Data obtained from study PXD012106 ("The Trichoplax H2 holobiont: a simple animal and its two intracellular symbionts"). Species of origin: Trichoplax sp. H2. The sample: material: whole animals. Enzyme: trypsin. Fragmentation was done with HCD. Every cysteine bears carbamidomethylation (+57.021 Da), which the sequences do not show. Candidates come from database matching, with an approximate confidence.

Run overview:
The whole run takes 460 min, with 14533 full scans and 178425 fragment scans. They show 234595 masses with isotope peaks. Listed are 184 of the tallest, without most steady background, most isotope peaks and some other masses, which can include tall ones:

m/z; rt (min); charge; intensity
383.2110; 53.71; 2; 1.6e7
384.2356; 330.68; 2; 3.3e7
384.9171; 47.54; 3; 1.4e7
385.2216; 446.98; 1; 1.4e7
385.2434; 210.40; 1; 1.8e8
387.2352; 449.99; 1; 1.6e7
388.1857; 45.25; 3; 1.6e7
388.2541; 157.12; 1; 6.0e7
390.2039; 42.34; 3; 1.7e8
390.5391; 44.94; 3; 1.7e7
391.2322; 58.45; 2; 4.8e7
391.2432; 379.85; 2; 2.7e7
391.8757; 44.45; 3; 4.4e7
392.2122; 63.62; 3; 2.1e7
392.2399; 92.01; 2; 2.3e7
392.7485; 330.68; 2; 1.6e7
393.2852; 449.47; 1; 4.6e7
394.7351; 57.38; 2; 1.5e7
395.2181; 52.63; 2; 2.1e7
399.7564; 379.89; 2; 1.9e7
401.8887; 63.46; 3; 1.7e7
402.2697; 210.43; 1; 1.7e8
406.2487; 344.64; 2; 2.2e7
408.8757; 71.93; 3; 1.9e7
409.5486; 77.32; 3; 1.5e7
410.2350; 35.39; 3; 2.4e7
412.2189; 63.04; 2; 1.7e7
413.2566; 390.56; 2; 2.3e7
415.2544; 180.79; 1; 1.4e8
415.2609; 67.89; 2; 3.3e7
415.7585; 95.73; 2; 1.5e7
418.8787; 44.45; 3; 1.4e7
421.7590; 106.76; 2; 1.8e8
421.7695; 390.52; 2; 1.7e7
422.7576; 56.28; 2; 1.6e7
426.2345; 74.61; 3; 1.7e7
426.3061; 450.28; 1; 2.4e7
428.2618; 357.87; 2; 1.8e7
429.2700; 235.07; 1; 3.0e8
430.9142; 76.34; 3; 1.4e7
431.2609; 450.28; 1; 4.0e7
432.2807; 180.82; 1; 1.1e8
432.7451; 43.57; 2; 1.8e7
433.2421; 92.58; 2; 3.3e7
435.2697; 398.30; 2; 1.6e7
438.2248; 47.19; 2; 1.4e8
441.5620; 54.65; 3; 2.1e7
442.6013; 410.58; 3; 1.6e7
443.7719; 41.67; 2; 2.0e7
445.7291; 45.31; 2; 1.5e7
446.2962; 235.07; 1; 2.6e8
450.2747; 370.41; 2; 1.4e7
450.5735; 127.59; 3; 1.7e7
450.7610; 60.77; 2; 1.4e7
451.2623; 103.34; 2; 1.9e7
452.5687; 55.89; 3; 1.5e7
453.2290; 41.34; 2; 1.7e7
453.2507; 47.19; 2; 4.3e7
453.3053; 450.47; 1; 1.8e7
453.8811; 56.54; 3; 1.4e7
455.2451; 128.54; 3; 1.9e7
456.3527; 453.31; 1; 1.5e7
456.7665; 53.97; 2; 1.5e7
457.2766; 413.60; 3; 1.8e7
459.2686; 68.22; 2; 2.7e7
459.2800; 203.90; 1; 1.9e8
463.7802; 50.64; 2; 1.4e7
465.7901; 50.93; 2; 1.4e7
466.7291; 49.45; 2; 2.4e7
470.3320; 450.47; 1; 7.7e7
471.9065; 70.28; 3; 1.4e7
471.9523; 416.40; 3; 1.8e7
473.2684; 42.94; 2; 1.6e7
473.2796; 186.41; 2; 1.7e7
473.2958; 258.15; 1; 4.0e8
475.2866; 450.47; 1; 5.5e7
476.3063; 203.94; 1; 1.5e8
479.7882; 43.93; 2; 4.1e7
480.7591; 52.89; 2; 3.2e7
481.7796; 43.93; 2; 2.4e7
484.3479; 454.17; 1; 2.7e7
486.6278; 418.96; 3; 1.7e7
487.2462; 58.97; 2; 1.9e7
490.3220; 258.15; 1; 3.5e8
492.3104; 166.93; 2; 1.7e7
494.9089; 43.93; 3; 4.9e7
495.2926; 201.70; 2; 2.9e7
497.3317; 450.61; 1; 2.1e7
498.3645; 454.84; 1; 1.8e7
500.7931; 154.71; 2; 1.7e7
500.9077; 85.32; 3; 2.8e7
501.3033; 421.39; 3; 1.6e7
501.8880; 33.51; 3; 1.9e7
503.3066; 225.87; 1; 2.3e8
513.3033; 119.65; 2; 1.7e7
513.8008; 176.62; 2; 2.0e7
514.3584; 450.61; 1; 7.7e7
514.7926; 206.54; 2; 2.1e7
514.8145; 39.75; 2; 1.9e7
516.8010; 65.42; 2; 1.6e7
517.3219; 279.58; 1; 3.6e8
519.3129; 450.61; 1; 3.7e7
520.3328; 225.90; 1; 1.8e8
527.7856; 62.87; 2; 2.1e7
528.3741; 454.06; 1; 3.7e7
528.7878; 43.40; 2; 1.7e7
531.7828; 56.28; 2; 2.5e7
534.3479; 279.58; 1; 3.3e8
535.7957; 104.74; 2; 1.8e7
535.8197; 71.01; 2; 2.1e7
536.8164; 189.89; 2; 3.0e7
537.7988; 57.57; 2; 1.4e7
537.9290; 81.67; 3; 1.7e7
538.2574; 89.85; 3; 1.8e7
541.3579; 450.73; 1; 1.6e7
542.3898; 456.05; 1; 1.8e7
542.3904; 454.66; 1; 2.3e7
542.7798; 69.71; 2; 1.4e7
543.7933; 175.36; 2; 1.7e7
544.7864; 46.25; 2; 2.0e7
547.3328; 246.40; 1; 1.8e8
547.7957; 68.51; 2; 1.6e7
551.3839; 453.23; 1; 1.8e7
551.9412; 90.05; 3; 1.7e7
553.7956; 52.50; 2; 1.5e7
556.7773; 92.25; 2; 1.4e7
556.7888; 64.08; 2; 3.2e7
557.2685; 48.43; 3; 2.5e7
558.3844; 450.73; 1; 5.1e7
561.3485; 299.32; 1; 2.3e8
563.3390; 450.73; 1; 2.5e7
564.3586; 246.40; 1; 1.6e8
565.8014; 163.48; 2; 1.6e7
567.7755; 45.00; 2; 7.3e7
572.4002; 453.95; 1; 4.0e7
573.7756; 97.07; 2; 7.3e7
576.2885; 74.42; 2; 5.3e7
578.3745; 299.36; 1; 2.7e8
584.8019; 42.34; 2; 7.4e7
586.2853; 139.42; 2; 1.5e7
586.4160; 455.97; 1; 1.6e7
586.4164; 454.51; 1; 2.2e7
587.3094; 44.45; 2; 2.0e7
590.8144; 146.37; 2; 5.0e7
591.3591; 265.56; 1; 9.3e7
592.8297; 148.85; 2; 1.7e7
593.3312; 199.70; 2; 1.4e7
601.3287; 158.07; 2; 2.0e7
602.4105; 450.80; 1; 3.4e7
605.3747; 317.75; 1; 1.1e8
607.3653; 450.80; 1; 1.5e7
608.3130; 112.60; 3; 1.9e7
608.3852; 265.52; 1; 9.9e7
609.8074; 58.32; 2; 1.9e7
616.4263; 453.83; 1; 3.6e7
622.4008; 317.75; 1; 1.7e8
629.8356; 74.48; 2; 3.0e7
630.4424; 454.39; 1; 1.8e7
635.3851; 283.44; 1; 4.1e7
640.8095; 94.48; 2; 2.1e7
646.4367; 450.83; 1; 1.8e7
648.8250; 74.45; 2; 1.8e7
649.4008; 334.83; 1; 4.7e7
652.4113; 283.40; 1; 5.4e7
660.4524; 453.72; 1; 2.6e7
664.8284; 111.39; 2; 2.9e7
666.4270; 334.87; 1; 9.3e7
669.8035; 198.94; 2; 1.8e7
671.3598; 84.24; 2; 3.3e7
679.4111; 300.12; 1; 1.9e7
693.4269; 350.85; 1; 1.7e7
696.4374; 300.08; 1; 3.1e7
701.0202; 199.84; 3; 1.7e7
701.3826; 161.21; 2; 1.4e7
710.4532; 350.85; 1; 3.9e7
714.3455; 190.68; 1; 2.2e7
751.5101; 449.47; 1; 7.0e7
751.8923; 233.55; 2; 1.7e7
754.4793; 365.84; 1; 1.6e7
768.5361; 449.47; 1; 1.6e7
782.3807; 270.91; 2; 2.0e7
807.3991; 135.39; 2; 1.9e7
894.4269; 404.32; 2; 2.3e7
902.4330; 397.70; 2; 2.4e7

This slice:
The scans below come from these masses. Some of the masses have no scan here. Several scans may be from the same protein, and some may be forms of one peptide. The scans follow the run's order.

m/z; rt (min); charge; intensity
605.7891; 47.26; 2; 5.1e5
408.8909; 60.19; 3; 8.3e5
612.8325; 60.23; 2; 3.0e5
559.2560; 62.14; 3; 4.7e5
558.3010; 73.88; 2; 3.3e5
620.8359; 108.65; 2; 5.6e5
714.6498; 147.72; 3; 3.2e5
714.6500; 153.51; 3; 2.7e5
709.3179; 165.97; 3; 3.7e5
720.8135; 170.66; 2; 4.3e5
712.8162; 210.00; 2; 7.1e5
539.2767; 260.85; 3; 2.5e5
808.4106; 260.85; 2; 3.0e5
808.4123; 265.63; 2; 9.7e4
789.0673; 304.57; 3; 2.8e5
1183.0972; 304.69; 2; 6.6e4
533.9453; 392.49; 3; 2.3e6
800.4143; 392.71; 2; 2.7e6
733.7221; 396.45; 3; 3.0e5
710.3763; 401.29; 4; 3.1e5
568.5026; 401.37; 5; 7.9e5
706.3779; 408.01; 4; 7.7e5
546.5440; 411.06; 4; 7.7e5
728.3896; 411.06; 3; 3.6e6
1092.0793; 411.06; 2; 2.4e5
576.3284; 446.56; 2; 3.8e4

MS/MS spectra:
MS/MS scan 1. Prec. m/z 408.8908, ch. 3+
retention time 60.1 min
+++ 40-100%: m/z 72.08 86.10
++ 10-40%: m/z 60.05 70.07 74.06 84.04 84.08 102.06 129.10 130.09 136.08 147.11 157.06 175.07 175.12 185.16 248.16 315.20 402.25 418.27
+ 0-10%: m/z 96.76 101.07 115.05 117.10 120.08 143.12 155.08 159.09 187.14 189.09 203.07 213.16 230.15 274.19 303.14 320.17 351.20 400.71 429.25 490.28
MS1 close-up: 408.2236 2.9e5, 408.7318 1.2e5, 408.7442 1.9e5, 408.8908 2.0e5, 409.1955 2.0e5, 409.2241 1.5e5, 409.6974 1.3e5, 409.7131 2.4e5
Annotated peaks: 60.05: imm S, 72.08: imm V, 74.06: y1++, 84.04: imm E-H2O, 84.08: imm K-NH3, 86.10: imm L/I, 102.06: imm E, 129.10: y1-H2O, 130.09: y1-NH3, 136.08: imm Y, 147.11: y1, 189.09: internal TS, 230.15: y2-H2O, 248.16: y2, 303.14: b2-NH3, 320.17: b2, 418.27: y4, 490.28: b4
Assignment: YRVATSEGLTK
Confidence in the match: very high
From: Retinol dehydrogenase 8 (TRIADDRAFT_63470, B3RJC7, Trichoplax adhaerens)

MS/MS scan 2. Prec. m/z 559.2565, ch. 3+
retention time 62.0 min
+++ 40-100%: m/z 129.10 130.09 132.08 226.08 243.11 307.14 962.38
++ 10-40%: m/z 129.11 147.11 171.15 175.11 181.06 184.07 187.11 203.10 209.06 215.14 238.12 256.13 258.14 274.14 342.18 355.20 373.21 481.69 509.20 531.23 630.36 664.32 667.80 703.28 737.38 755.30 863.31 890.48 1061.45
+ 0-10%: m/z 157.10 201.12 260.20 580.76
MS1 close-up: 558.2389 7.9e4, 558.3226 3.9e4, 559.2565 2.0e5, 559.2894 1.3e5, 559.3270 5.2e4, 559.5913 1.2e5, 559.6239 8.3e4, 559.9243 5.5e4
Annotated peaks: 129.10: y1-H2O, 130.09: y1-NH3, 147.11: y1, 187.11: internal VS, 226.08: b2-NH3, 243.11: b2, 256.13: internal VSS-H2O, 274.14: internal VSS, 307.14: y2, 342.18: b3, 373.21: internal VSSV, 481.69: y8++, 509.20: y4, 531.23: y9++, 580.76: y10++, 667.80: y12++, 703.28: y6, 863.31: y7, 962.38: y8, 1061.45: y9
Assignment: NQVSSVVVCGHSDCK
Confidence in the match: very high
From: Carbonic anhydrase (TRIADDRAFT_29634, B3S5Y1, Trichoplax adhaerens)

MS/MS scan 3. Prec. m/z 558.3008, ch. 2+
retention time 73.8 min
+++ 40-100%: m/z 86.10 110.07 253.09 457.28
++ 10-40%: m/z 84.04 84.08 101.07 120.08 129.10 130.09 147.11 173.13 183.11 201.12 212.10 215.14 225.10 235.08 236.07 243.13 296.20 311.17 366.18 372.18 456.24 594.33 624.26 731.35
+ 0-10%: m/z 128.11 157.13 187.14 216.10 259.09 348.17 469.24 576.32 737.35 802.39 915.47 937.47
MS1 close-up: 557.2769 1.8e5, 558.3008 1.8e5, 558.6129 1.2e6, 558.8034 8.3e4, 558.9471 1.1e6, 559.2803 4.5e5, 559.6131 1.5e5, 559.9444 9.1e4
Annotated peaks: 84.08: imm K-NH3, 86.10: imm L/I, 129.10: y1-H2O, 130.09: y1-NH3, 147.11: y1, 173.13: a2, 183.11: b2-H2O, 201.12: b2, 296.20: b3-H2O, 366.18: y7++, 456.24: y4, 731.35: y7, 802.39: y8, 915.47: y9
Assignment: VTLASSTPPDK
Confidence in the match: very high
From: Peptidase S1 domain-containing protein (TRIADDRAFT_53164, B3RNH1, Trichoplax adhaerens)

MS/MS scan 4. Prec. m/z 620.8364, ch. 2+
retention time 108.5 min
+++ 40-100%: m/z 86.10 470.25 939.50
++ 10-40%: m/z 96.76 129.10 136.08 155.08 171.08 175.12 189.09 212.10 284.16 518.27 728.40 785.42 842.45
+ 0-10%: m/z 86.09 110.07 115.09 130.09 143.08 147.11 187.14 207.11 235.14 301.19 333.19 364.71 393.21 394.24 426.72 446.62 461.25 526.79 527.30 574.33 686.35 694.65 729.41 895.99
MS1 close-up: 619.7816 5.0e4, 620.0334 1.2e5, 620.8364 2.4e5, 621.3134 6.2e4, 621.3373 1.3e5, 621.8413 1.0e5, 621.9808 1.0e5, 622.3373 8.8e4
Annotated peaks: 86.10: imm L/I, 155.08: internal PG, 171.08: b2-H2O, 175.12: y1, 189.09: b2, 212.10: internal PGG, 284.16: b3-H2O, 364.71: y7++, 393.21: y8++, 461.25: y4, 470.25: y10++, 518.27: y5, 526.79: y11++, 728.40: y7, 785.42: y8, 842.45: y9, 939.50: y10
Assignment: STLPGGPIGGQTR
Confidence in the match: very high
From: SURF1-like protein (TRIADDRAFT_63643, B3RP07, Trichoplax adhaerens)

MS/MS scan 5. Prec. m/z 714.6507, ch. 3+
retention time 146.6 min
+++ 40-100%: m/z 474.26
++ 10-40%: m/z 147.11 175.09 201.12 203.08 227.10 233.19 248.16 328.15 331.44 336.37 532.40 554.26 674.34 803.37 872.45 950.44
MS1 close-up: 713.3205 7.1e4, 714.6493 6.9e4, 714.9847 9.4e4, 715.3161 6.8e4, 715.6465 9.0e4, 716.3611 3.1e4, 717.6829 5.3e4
Annotated peaks: 147.11: y1, 175.09: a2, 203.08: b2, 227.10: internal EP, 248.16: y2, 328.15: internal PET, 474.26: y4, 674.34: y6, 803.37: y7, 950.44: y8
Assignment: AMNQEKDLDM[+15.9949]FEAEPETK
Confidence in the match: moderate
Next best: AM[+15.9949]NQEKDLDMFEAEPETK (very low)
Same sequence; the site is what is uncertain.
From: Retinol dehydrogenase 8 (TRIADDRAFT_63470, B3RJC7, Trichoplax adhaerens)

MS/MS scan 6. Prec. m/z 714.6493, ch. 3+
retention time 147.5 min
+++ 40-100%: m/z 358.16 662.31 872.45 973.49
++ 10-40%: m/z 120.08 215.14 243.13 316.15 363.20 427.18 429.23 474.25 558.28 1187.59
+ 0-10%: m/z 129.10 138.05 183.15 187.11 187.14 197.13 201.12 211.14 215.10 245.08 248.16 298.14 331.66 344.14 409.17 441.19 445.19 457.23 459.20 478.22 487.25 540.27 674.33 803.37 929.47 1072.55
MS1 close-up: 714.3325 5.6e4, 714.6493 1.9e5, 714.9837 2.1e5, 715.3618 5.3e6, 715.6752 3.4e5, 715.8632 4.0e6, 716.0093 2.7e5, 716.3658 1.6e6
Annotated peaks: 120.08: imm F, 129.10: y1-H2O, 248.16: y2, 409.17: b7++, 427.18: b4-H2O, 445.19: b4, 457.23: y4-NH3, 474.25: y4, 674.33: y6, 803.37: y7
Assignment: AMNQEKDLDM[+15.9949]FEAEPETK
Confidence in the match: moderate
Next best: AM[+15.9949]NQEKDLDMFEAEPETK (very low)
Same sequence; the site is what is uncertain.
From: Retinol dehydrogenase 8 (TRIADDRAFT_63470, B3RJC7, Trichoplax adhaerens)
Likely co-fragmented peptide: IEDVTPIPSDSTR [z=2] - 243.13: b2, 358.16: b3, 363.20: y3, 478.22: y4, 558.28: b5, 662.31: y6, 872.45: y8, 973.49: y9, 1187.59: y11

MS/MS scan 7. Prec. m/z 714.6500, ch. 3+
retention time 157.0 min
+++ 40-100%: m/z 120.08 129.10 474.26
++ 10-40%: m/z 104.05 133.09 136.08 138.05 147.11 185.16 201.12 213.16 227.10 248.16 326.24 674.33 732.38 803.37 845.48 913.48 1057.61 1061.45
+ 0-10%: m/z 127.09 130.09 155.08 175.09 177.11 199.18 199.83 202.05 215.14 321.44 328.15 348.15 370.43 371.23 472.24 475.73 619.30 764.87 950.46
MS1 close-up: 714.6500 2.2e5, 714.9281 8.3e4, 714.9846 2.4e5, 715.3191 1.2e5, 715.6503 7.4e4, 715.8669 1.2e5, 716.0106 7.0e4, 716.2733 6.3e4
Annotated peaks: 104.05: imm M, 120.08: imm F, 129.10: y1-H2O, 130.09: y1-NH3, 147.11: y1, 155.08: b2-CH4SO, 227.10: internal EP, 248.16: y2, 328.15: internal PET, 348.15: internal FEA, 472.24: internal KDLD, 474.26: y4, 475.73: y8++, 674.33: y6, 803.37: y7, 1061.45: b9
Assignment: AM[+15.9949]NQEKDLDMFEAEPETK
Confidence in the match: high
From: Retinol dehydrogenase 8 (TRIADDRAFT_63470, B3RJC7, Trichoplax adhaerens)

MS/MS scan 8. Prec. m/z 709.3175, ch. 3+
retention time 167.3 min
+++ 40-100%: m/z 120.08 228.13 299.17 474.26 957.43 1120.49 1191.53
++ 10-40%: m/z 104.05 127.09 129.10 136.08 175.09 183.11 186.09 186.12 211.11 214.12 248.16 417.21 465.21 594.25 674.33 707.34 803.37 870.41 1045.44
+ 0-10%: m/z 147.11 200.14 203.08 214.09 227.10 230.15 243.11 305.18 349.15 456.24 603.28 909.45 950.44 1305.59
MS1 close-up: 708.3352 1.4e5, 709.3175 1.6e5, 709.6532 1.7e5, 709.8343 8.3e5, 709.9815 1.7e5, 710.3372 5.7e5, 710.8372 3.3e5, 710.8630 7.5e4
Compared with scan 7, this peptide measures about 16.00 Da lighter. Recurring here: that scan's y1, y2, y4, y6 and y7. Moved by the same mass: that scan's b9 to 1045.44.
Annotated peaks: 104.05: imm M, 120.08: imm F, 129.10: y1-H2O, 147.11: y1, 175.09: a2, 203.08: b2, 230.15: y2-H2O, 248.16: y2, 456.24: y4-H2O, 474.26: y4, 674.33: y6, 803.37: y7, 950.44: y8, 1045.44: b9
Assignment: AMNQEKDLDMFEAEPETK
Confidence in the match: high
From: Retinol dehydrogenase 8 (TRIADDRAFT_63470, B3RJC7, Trichoplax adhaerens)
Likely co-fragmented peptide: INAYSYLECSAK [z=2] - 228.13: b2, 299.17: b3, 305.18: y3, 465.21: y4, 594.25: y5, 707.34: y6, 870.41: y7, 957.43: y8, 1120.49: y9, 1191.53: y10

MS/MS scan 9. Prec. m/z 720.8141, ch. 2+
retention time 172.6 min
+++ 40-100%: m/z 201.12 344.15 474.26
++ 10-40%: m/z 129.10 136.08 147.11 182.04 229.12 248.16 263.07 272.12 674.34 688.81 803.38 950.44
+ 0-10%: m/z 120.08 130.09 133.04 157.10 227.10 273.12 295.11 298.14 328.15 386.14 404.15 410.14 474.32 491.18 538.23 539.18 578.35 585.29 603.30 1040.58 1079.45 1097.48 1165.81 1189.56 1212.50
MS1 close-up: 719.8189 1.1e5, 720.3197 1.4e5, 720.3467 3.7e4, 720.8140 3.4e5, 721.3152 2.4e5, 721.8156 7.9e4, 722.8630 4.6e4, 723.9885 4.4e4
Against scan 7, this peptide measures about 701.31 Da lighter. Shared peaks include scan 7's y1, y2, y4, y6 and y7.
Annotated peaks: 120.08: imm F, 129.10: y1-H2O, 130.09: y1-NH3, 147.11: y1, 201.12: a2, 227.10: internal EP, 229.12: b2, 248.16: y2, 263.07: internal DM[+15.9949], 295.11: internal M[+15.9949]F, 298.14: internal AEP, 328.15: internal PET, 344.15: b3, 410.14: internal DM[+15.9949]F, 474.26: y4, 491.18: b4, 539.18: internal DM[+15.9949]FE, 585.29: y5-H2O, 603.30: y5, 674.34: y6, 803.38: y7, 950.44: y8, 1097.48: y9, 1212.50: y10
Assignment: DLDM[+15.9949]FEAEPETK
Confidence in the match: very high
From: Retinol dehydrogenase 8 (TRIADDRAFT_63470, B3RJC7, Trichoplax adhaerens)

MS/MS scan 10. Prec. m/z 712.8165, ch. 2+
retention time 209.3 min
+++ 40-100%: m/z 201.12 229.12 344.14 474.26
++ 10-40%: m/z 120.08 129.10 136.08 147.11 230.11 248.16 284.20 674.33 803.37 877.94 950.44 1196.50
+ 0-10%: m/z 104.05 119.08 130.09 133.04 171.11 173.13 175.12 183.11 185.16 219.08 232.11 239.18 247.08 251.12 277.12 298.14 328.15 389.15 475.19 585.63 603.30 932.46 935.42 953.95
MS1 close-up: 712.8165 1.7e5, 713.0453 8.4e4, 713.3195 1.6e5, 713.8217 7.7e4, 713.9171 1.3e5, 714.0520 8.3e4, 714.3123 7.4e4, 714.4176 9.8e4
Relative to scan 9, this peptide measures about 16.00 Da lighter. Shared peaks include scan 9's b3, y1, y2, y4, y5, y6, y7 and y8. Shifted by that mass: scan 9's b4 to 475.19, y10 to 1196.50.
Annotated peaks: 104.05: imm M, 120.08: imm F, 129.10: y1-H2O, 130.09: y1-NH3, 147.11: y1, 201.12: a2, 219.08: internal DM-CO, 229.12: b2, 247.08: internal DM, 248.16: y2, 277.12: internal FE, 298.14: internal AEP, 328.15: internal PET, 344.14: b3, 474.26: y4, 475.19: b4, 603.30: y5, 674.33: y6, 803.37: y7, 950.44: y8, 1196.50: y10
Assignment: DLDMFEAEPETK
Confidence in the match: very high
From: Retinol dehydrogenase 8 (TRIADDRAFT_63470, B3RJC7, Trichoplax adhaerens)

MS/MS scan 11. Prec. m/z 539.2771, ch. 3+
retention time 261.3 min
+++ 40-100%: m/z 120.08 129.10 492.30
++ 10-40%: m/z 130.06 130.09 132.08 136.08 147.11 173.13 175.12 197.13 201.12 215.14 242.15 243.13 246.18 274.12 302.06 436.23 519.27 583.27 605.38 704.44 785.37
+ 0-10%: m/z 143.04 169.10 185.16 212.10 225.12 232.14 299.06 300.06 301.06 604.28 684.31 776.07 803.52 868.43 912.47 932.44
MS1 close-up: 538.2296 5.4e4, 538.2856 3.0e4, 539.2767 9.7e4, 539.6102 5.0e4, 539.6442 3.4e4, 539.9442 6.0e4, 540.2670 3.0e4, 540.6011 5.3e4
Annotated peaks: 120.08: imm F, 175.12: y1, 215.14: a2, 225.12: b2-H2O, 243.13: b2, 436.23: y3, 519.27: y4-CH4SO, 583.27: y4, 684.31: y5, 785.37: y6, 868.43: y7-CH4SO, 932.44: y7
Assignment: EIIQTVFTTM[+15.9949]FNR
Confidence in the match: very high
From: Retinol dehydrogenase 8 (TRIADDRAFT_63470, B3RJC7, Trichoplax adhaerens)

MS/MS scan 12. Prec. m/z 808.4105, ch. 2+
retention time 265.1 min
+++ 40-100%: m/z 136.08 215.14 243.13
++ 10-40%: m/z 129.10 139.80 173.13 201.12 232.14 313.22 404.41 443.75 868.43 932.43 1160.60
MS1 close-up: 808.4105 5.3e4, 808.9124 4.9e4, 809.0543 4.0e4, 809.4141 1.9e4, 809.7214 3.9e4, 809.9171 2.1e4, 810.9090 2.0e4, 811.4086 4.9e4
Annotated peaks: 215.14: a2, 243.13: b2, 868.43: y7-CH4SO, 932.43: y7
Assignment: EIIQTVFTTM[+15.9949]FNR
Confidence in the match: low
From: Retinol dehydrogenase 8 (TRIADDRAFT_63470, B3RJC7, Trichoplax adhaerens), if the peptide is right

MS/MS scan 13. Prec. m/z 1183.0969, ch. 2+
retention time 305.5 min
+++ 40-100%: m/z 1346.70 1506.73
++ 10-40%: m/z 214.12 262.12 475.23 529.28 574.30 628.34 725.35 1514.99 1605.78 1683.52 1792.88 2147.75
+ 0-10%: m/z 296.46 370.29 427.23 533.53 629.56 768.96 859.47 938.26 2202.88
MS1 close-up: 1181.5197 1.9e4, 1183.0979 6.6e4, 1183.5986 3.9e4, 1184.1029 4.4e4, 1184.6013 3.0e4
Annotated peaks: 214.12: internal NV, 262.12: b2, 427.23: internal NVNV, 475.23: b4, 574.30: b5, 859.47: b8, 1346.70: y13, 1506.73: y14, 1605.78: y15
Assignment: FNVNVSVVCPGPVSTSFVDNVK
Confidence in the match: high
From: Retinol dehydrogenase 8 (TRIADDRAFT_63470, B3RJC7, Trichoplax adhaerens)

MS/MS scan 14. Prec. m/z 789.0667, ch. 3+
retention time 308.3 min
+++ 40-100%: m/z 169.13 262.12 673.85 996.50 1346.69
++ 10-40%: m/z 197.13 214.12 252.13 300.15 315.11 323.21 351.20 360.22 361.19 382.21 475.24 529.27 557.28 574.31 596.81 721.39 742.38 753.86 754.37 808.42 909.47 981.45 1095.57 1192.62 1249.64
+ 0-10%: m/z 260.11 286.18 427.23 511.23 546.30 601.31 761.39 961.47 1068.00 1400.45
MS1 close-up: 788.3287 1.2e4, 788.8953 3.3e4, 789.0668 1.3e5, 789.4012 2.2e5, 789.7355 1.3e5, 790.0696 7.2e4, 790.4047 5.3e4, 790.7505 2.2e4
Annotated peaks: 169.13: internal PV-CO, 197.13: internal PV, 214.12: internal NV, 252.13: internal PGP, 260.11: internal VC, 262.12: b2, 286.18: internal VSV, 315.11: internal CPG, 351.20: internal PGPV, 360.22: y3, 361.19: b3, 427.23: internal NVNV, 557.28: b5-NH3, 596.81: y11++, 673.85: y13++, 721.39: y6, 742.38: b7-H2O, 753.86: y14++, 754.37: y14++ iso1, 808.42: y7, 909.47: y8, 996.50: y9, 1095.57: y10, 1192.62: y11, 1249.64: y12, 1346.69: y13
Assignment: FNVNVSVVCPGPVSTSFVDNVK
Confidence in the match: very high
From: Retinol dehydrogenase 8 (TRIADDRAFT_63470, B3RJC7, Trichoplax adhaerens)

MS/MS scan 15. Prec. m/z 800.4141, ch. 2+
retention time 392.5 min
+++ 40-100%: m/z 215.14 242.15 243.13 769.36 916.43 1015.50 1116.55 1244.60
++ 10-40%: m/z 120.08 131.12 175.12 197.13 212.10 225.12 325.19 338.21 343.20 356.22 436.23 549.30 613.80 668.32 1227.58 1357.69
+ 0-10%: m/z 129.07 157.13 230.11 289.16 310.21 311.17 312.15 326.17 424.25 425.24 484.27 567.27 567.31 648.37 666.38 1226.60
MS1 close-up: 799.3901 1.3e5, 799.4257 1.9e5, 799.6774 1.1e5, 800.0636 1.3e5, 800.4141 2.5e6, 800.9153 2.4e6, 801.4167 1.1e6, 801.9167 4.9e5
Compared with scan 11, this peptide measures about 16.00 Da lighter. Recurring here: that scan's b2, y1 and y3. Shifted by that mass: scan 11's y4 to 567.27, y5 to 668.32, y6 to 769.36, y7 to 916.43.
Annotated peaks: 120.08: imm F, 175.12: y1, 212.10: internal QT-H2O, 215.14: a2, 225.12: b2-H2O, 230.11: internal QT, 242.15: internal IQ, 243.13: b2, 289.16: y2, 325.19: internal IQT-H2O, 338.21: b3-H2O, 343.20: internal IQT, 356.22: b3, 436.23: y3, 484.27: b4, 567.27: y4, 567.31: b5-H2O, 613.80: y10-H2O++, 666.38: b6-H2O, 668.32: y5, 769.36: y6, 916.43: y7, 1015.50: y8, 1116.55: y9, 1226.60: y10-H2O, 1227.58: y10-NH3, 1244.60: y10, 1357.69: y11
Assignment: EIIQTVFTTMFNR
Confidence in the match: very high
From: Retinol dehydrogenase 8 (TRIADDRAFT_63470, B3RJC7, Trichoplax adhaerens)

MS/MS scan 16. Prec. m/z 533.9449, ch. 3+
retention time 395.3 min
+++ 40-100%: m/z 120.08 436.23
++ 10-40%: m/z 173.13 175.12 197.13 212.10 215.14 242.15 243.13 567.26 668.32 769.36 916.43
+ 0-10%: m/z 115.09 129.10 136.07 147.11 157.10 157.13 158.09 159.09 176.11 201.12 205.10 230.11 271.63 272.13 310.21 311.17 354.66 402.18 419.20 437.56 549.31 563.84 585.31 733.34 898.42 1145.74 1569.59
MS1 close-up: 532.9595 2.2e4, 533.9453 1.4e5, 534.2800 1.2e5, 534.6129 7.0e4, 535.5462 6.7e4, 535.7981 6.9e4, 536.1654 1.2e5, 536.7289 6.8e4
Same neutral mass as scan 15, at another charge, but 3 min later. Shared peaks include that scan's b2, y1, y3, y5, y6 and y7.
Annotated peaks: 120.08: imm F, 158.09: y1-NH3, 173.13: internal TV-CO, 175.12: y1, 201.12: internal TV, 212.10: internal QT-H2O, 215.14: a2, 230.11: internal QT, 242.15: internal IQ, 243.13: b2, 272.13: y2-NH3, 419.20: y3-NH3, 436.23: y3, 668.32: y5, 769.36: y6, 898.42: y7-H2O, 916.43: y7
Assignment: EIIQTVFTTMFNR
Confidence in the match: very high
From: Retinol dehydrogenase 8 (TRIADDRAFT_63470, B3RJC7, Trichoplax adhaerens)

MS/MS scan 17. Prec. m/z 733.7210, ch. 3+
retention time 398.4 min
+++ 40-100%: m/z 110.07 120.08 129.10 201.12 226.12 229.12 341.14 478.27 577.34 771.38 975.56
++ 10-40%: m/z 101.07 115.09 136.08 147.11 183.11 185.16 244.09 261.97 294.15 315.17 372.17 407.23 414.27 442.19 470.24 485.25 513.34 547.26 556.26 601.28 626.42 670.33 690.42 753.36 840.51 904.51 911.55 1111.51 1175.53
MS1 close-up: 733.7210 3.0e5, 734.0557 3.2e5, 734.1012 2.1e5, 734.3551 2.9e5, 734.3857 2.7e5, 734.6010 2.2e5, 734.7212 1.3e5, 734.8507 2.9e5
Annotated peaks: 101.07: imm Q, 110.07: imm H, 120.08: imm F, 129.10: y1-H2O, 147.11: y1, 201.12: internal DI-CO, 226.12: internal PQ, 229.12: internal DI, 244.09: internal QD, 294.15: y2, 341.14: internal PQD, 372.17: b3, 407.23: y3, 414.27: y4-CH4SO, 442.19: internal TPQD, 478.27: y4, 485.25: b4, 513.34: y5-CH4SO, 547.26: b10-H2O++, 556.26: b10++, 577.34: y5, 626.42: y6-CH4SO, 670.33: b6, 690.42: y6, 753.36: b7-H2O, 771.38: b7, 904.51: y8, 975.56: y9, 1111.51: b10
Assignment: FSHLGQTPQDIADVIVALM[+15.9949]K
Confidence in the match: very high
From: Retinol dehydrogenase 8 (TRIADDRAFT_63470, B3RJC7, Trichoplax adhaerens)

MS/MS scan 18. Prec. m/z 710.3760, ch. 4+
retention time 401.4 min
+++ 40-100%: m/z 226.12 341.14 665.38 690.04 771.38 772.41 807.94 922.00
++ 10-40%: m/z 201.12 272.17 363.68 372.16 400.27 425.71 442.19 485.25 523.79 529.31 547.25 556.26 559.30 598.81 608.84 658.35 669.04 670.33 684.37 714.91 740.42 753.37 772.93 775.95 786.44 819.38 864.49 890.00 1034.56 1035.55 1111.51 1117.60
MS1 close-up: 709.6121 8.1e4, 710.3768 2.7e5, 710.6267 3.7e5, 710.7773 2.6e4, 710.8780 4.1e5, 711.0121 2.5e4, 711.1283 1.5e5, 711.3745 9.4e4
Compared with scan 17, this peptide measures about 639.33 Da heavier. The peaks in common include scan 17's b3, b4, b6, b7, b10 and b10++. Moved by the same mass: that scan's y1 to 786.44 (y6 here), y4 to 1117.60 (y9 here).
Annotated peaks: 226.12: internal PQ, 272.17: y2, 341.14: internal PQD, 372.16: b3, 400.27: y3, 425.71: b8-H2O++, 442.19: internal TPQD, 485.25: b4, 523.79: y8++, 529.31: y4, 547.25: b10-H2O++, 556.26: b10++, 559.30: y9++, 608.84: y10++, 658.35: y5, 665.38: y11++, 670.33: b6, 690.04: y18+++, 714.91: y12++, 753.37: b7-H2O, 771.38: b7, 775.95: y14-CH4SO++, 786.44: y6, 807.94: y14++, 864.49: y15++, 890.00: y16-CH4SO++, 922.00: y16++, 1034.56: y18++, 1111.51: b10, 1117.60: y9
Assignment: FSHLGQTPQDIADVIVALM[+15.9949]KEEKPR
Confidence in the match: very high
From: Retinol dehydrogenase 8 (TRIADDRAFT_63470, B3RJC7, Trichoplax adhaerens)

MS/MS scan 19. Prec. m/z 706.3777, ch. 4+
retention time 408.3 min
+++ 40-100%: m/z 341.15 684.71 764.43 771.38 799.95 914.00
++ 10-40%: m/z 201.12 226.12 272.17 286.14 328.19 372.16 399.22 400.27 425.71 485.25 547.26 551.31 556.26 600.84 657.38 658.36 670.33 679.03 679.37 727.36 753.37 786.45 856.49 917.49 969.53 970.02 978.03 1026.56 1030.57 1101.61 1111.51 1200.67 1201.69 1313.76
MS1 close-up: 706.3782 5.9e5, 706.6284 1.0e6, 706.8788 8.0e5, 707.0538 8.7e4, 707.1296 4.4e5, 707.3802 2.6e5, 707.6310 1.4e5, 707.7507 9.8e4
Relative to scan 18, the neutral mass is about 15.99 Da lighter. The peaks in common include that scan's b6, b7, b10, b10++, y2, y3, y5 and y6. Shifted by that mass, divided by the ion's charge: that scan's y9 to 1101.61, y9++ to 551.31, y10++ to 600.84, y11++ to 657.38, y14++ to 799.95.
Annotated peaks: 226.12: internal PQ, 272.17: y2, 286.14: internal ADV, 328.19: internal DVI, 341.15: internal PQD, 372.16: b3, 399.22: internal IADV, 400.27: y3, 425.71: b8-H2O++, 485.25: b4, 547.26: b10-H2O++, 551.31: y9++, 556.26: b10++, 600.84: y10++, 657.38: y11++, 658.36: y5, 670.33: b6, 684.71: y18+++, 753.37: b7-H2O, 764.43: y13++, 771.38: b7, 786.45: y6, 799.95: y14++, 856.49: y15++, 914.00: y16++, 917.49: y7, 978.03: y17++, 1026.56: y18++, 1030.57: y8, 1101.61: y9, 1111.51: b10, 1200.67: y10, 1313.76: y11
Assignment: FSHLGQTPQDIADVIVALMKEEKPR
Confidence in the match: very high
From: Retinol dehydrogenase 8 (TRIADDRAFT_63470, B3RJC7, Trichoplax adhaerens)

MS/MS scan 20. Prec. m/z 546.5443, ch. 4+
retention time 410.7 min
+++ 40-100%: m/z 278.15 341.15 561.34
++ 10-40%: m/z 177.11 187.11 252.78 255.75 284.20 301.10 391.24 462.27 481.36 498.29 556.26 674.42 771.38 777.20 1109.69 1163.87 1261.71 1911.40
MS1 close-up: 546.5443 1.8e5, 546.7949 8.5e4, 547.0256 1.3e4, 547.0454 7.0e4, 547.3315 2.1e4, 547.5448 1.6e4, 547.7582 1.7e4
Compared with scan 17, the neutral mass is about 15.99 Da lighter. Shared peaks include that scan's b7 and b10++. Moved by the same mass: that scan's y2 to 278.15, y3 to 391.24, y4 to 462.27, y5 to 561.34, y6 to 674.42.
Annotated peaks: 278.15: y2, 284.20: internal IVA, 341.15: internal PQD, 391.24: y3, 462.27: y4, 556.26: b10++, 561.34: y5, 674.42: y6, 771.38: b7
Assignment: FSHLGQTPQDIADVIVALMK
Confidence in the match: high
From: Retinol dehydrogenase 8 (TRIADDRAFT_63470, B3RJC7, Trichoplax adhaerens)

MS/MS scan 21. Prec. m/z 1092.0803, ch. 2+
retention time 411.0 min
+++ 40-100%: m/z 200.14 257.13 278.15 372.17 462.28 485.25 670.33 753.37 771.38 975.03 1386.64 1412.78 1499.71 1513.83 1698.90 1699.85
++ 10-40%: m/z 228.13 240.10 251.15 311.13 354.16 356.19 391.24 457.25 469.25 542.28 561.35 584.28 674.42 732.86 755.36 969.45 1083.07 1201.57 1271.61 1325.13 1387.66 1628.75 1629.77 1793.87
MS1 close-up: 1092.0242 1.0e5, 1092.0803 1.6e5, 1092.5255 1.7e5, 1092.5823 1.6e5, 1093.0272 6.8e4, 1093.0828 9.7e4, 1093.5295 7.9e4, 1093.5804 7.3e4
Same neutral mass as scan 20, in a different charge state and at about the same time. Shared peaks include scan 20's b7, y2, y3, y4, y5 and y6.
Annotated peaks: 251.15: internal HL, 278.15: y2, 354.16: b3-H2O, 372.17: b3, 391.24: y3, 457.25: a4, 462.28: y4, 485.25: b4, 542.28: b5, 561.35: y5, 670.33: b6, 674.42: y6, 753.37: b7-H2O, 755.36: b14++, 771.38: b7, 975.03: y18++, 1083.07: parent-H2O++, 1412.78: y13, 1513.83: y14, 1698.90: y16
Assignment: FSHLGQTPQDIADVIVALMK
Confidence in the match: very high
From: Retinol dehydrogenase 8 (TRIADDRAFT_63470, B3RJC7, Trichoplax adhaerens)

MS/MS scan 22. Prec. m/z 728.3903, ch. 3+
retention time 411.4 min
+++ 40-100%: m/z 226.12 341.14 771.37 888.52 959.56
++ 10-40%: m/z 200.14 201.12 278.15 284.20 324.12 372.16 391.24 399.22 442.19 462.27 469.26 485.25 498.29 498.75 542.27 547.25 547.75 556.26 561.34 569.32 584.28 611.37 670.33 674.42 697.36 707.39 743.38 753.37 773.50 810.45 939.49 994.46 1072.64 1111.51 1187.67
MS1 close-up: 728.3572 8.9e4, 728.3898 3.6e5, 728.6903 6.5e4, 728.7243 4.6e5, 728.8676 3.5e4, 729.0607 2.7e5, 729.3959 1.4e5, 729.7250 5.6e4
Same neutral mass as scan 20, in a different charge state. The peaks in common include scan 20's b7, b10++, y2, y3, y4, y5 and y6.
Annotated peaks: 226.12: internal PQ, 278.15: y2, 284.20: internal IVA, 341.14: internal PQD, 372.16: b3, 391.24: y3, 399.22: internal IADV, 442.19: internal TPQD, 462.27: y4, 485.25: b4, 498.75: b9++, 542.27: b5, 547.25: b10-H2O++, 547.75: b10-NH3++, 556.26: b10++, 561.34: y5, 670.33: b6, 674.42: y6, 743.38: a7, 753.37: b7-H2O, 771.37: b7, 773.50: y7, 888.52: y8, 959.56: y9, 1072.64: y10, 1111.51: b10, 1187.67: y11
Assignment: FSHLGQTPQDIADVIVALMK
Confidence in the match: very high
From: Retinol dehydrogenase 8 (TRIADDRAFT_63470, B3RJC7, Trichoplax adhaerens)

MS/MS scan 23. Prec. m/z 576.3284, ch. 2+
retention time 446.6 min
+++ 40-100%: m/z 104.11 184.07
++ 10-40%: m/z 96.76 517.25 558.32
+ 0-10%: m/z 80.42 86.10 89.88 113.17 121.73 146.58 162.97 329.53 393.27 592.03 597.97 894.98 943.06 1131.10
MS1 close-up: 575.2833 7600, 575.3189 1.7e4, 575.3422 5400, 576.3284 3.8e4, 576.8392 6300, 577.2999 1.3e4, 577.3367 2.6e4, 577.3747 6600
Annotated peaks: -
Assignment: unidentified

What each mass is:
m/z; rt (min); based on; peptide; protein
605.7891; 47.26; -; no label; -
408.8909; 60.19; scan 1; YRVATSEGLTK; Retinol dehydrogenase 8 (B3RJC7)
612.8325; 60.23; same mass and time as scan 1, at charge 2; YRVATSEGLTK; Retinol dehydrogenase 8 (B3RJC7)
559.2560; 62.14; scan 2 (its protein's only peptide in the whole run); NQVSSVVVCGHSDCK; Carbonic anhydrase (B3S5Y1) (rests on one peptide)
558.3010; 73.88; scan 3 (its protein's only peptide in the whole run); VTLASSTPPDK; Peptidase S1 domain-containing protein (B3RNH1) (rests on one peptide)
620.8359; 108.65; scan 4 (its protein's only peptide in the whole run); STLPGGPIGGQTR; SURF1-like protein (B3RP07) (rests on one peptide)
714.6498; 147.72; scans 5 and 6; AMNQEKDLDM[+15.9949]FEAEPETK (site uncertain); Retinol dehydrogenase 8 (B3RJC7)
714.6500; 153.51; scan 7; AM[+15.9949]NQEKDLDMFEAEPETK; Retinol dehydrogenase 8 (B3RJC7)
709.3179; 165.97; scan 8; AMNQEKDLDMFEAEPETK; Retinol dehydrogenase 8 (B3RJC7)
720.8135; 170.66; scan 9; DLDM[+15.9949]FEAEPETK; Retinol dehydrogenase 8 (B3RJC7)
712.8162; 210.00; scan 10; DLDMFEAEPETK; Retinol dehydrogenase 8 (B3RJC7)
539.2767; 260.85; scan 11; EIIQTVFTTM[+15.9949]FNR; Retinol dehydrogenase 8 (B3RJC7)
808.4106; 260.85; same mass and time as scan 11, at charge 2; EIIQTVFTTM[+15.9949]FNR; Retinol dehydrogenase 8 (B3RJC7)
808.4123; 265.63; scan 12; EIIQTVFTTM[+15.9949]FNR (uncertain); Retinol dehydrogenase 8 (B3RJC7), if the peptide is right
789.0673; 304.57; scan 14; FNVNVSVVCPGPVSTSFVDNVK; Retinol dehydrogenase 8 (B3RJC7)
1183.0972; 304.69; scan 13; FNVNVSVVCPGPVSTSFVDNVK; Retinol dehydrogenase 8 (B3RJC7)
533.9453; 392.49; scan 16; EIIQTVFTTMFNR; Retinol dehydrogenase 8 (B3RJC7)
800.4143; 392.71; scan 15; EIIQTVFTTMFNR; Retinol dehydrogenase 8 (B3RJC7)
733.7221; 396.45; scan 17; FSHLGQTPQDIADVIVALM[+15.9949]K; Retinol dehydrogenase 8 (B3RJC7)
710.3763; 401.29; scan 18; FSHLGQTPQDIADVIVALM[+15.9949]KEEKPR; Retinol dehydrogenase 8 (B3RJC7)
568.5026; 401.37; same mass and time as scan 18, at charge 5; FSHLGQTPQDIADVIVALM[+15.9949]KEEKPR; Retinol dehydrogenase 8 (B3RJC7)
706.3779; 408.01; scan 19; FSHLGQTPQDIADVIVALMKEEKPR; Retinol dehydrogenase 8 (B3RJC7)
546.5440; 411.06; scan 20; FSHLGQTPQDIADVIVALMK; Retinol dehydrogenase 8 (B3RJC7)
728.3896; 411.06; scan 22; FSHLGQTPQDIADVIVALMK; Retinol dehydrogenase 8 (B3RJC7)
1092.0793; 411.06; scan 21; FSHLGQTPQDIADVIVALMK; Retinol dehydrogenase 8 (B3RJC7)
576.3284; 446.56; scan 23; no label; -

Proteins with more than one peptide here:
- Scans 1, 5, 6, 7, 8, 9, 10, 11, 13, 14, 15, 16, 17, 18, 19, 20, 21 and 22: 7 peptides of Retinol dehydrogenase 8 (TRIADDRAFT_63470, B3RJC7, Trichoplax adhaerens). These scans cover residues 174-262 of its 292 residues. Scan 12 may belong here too.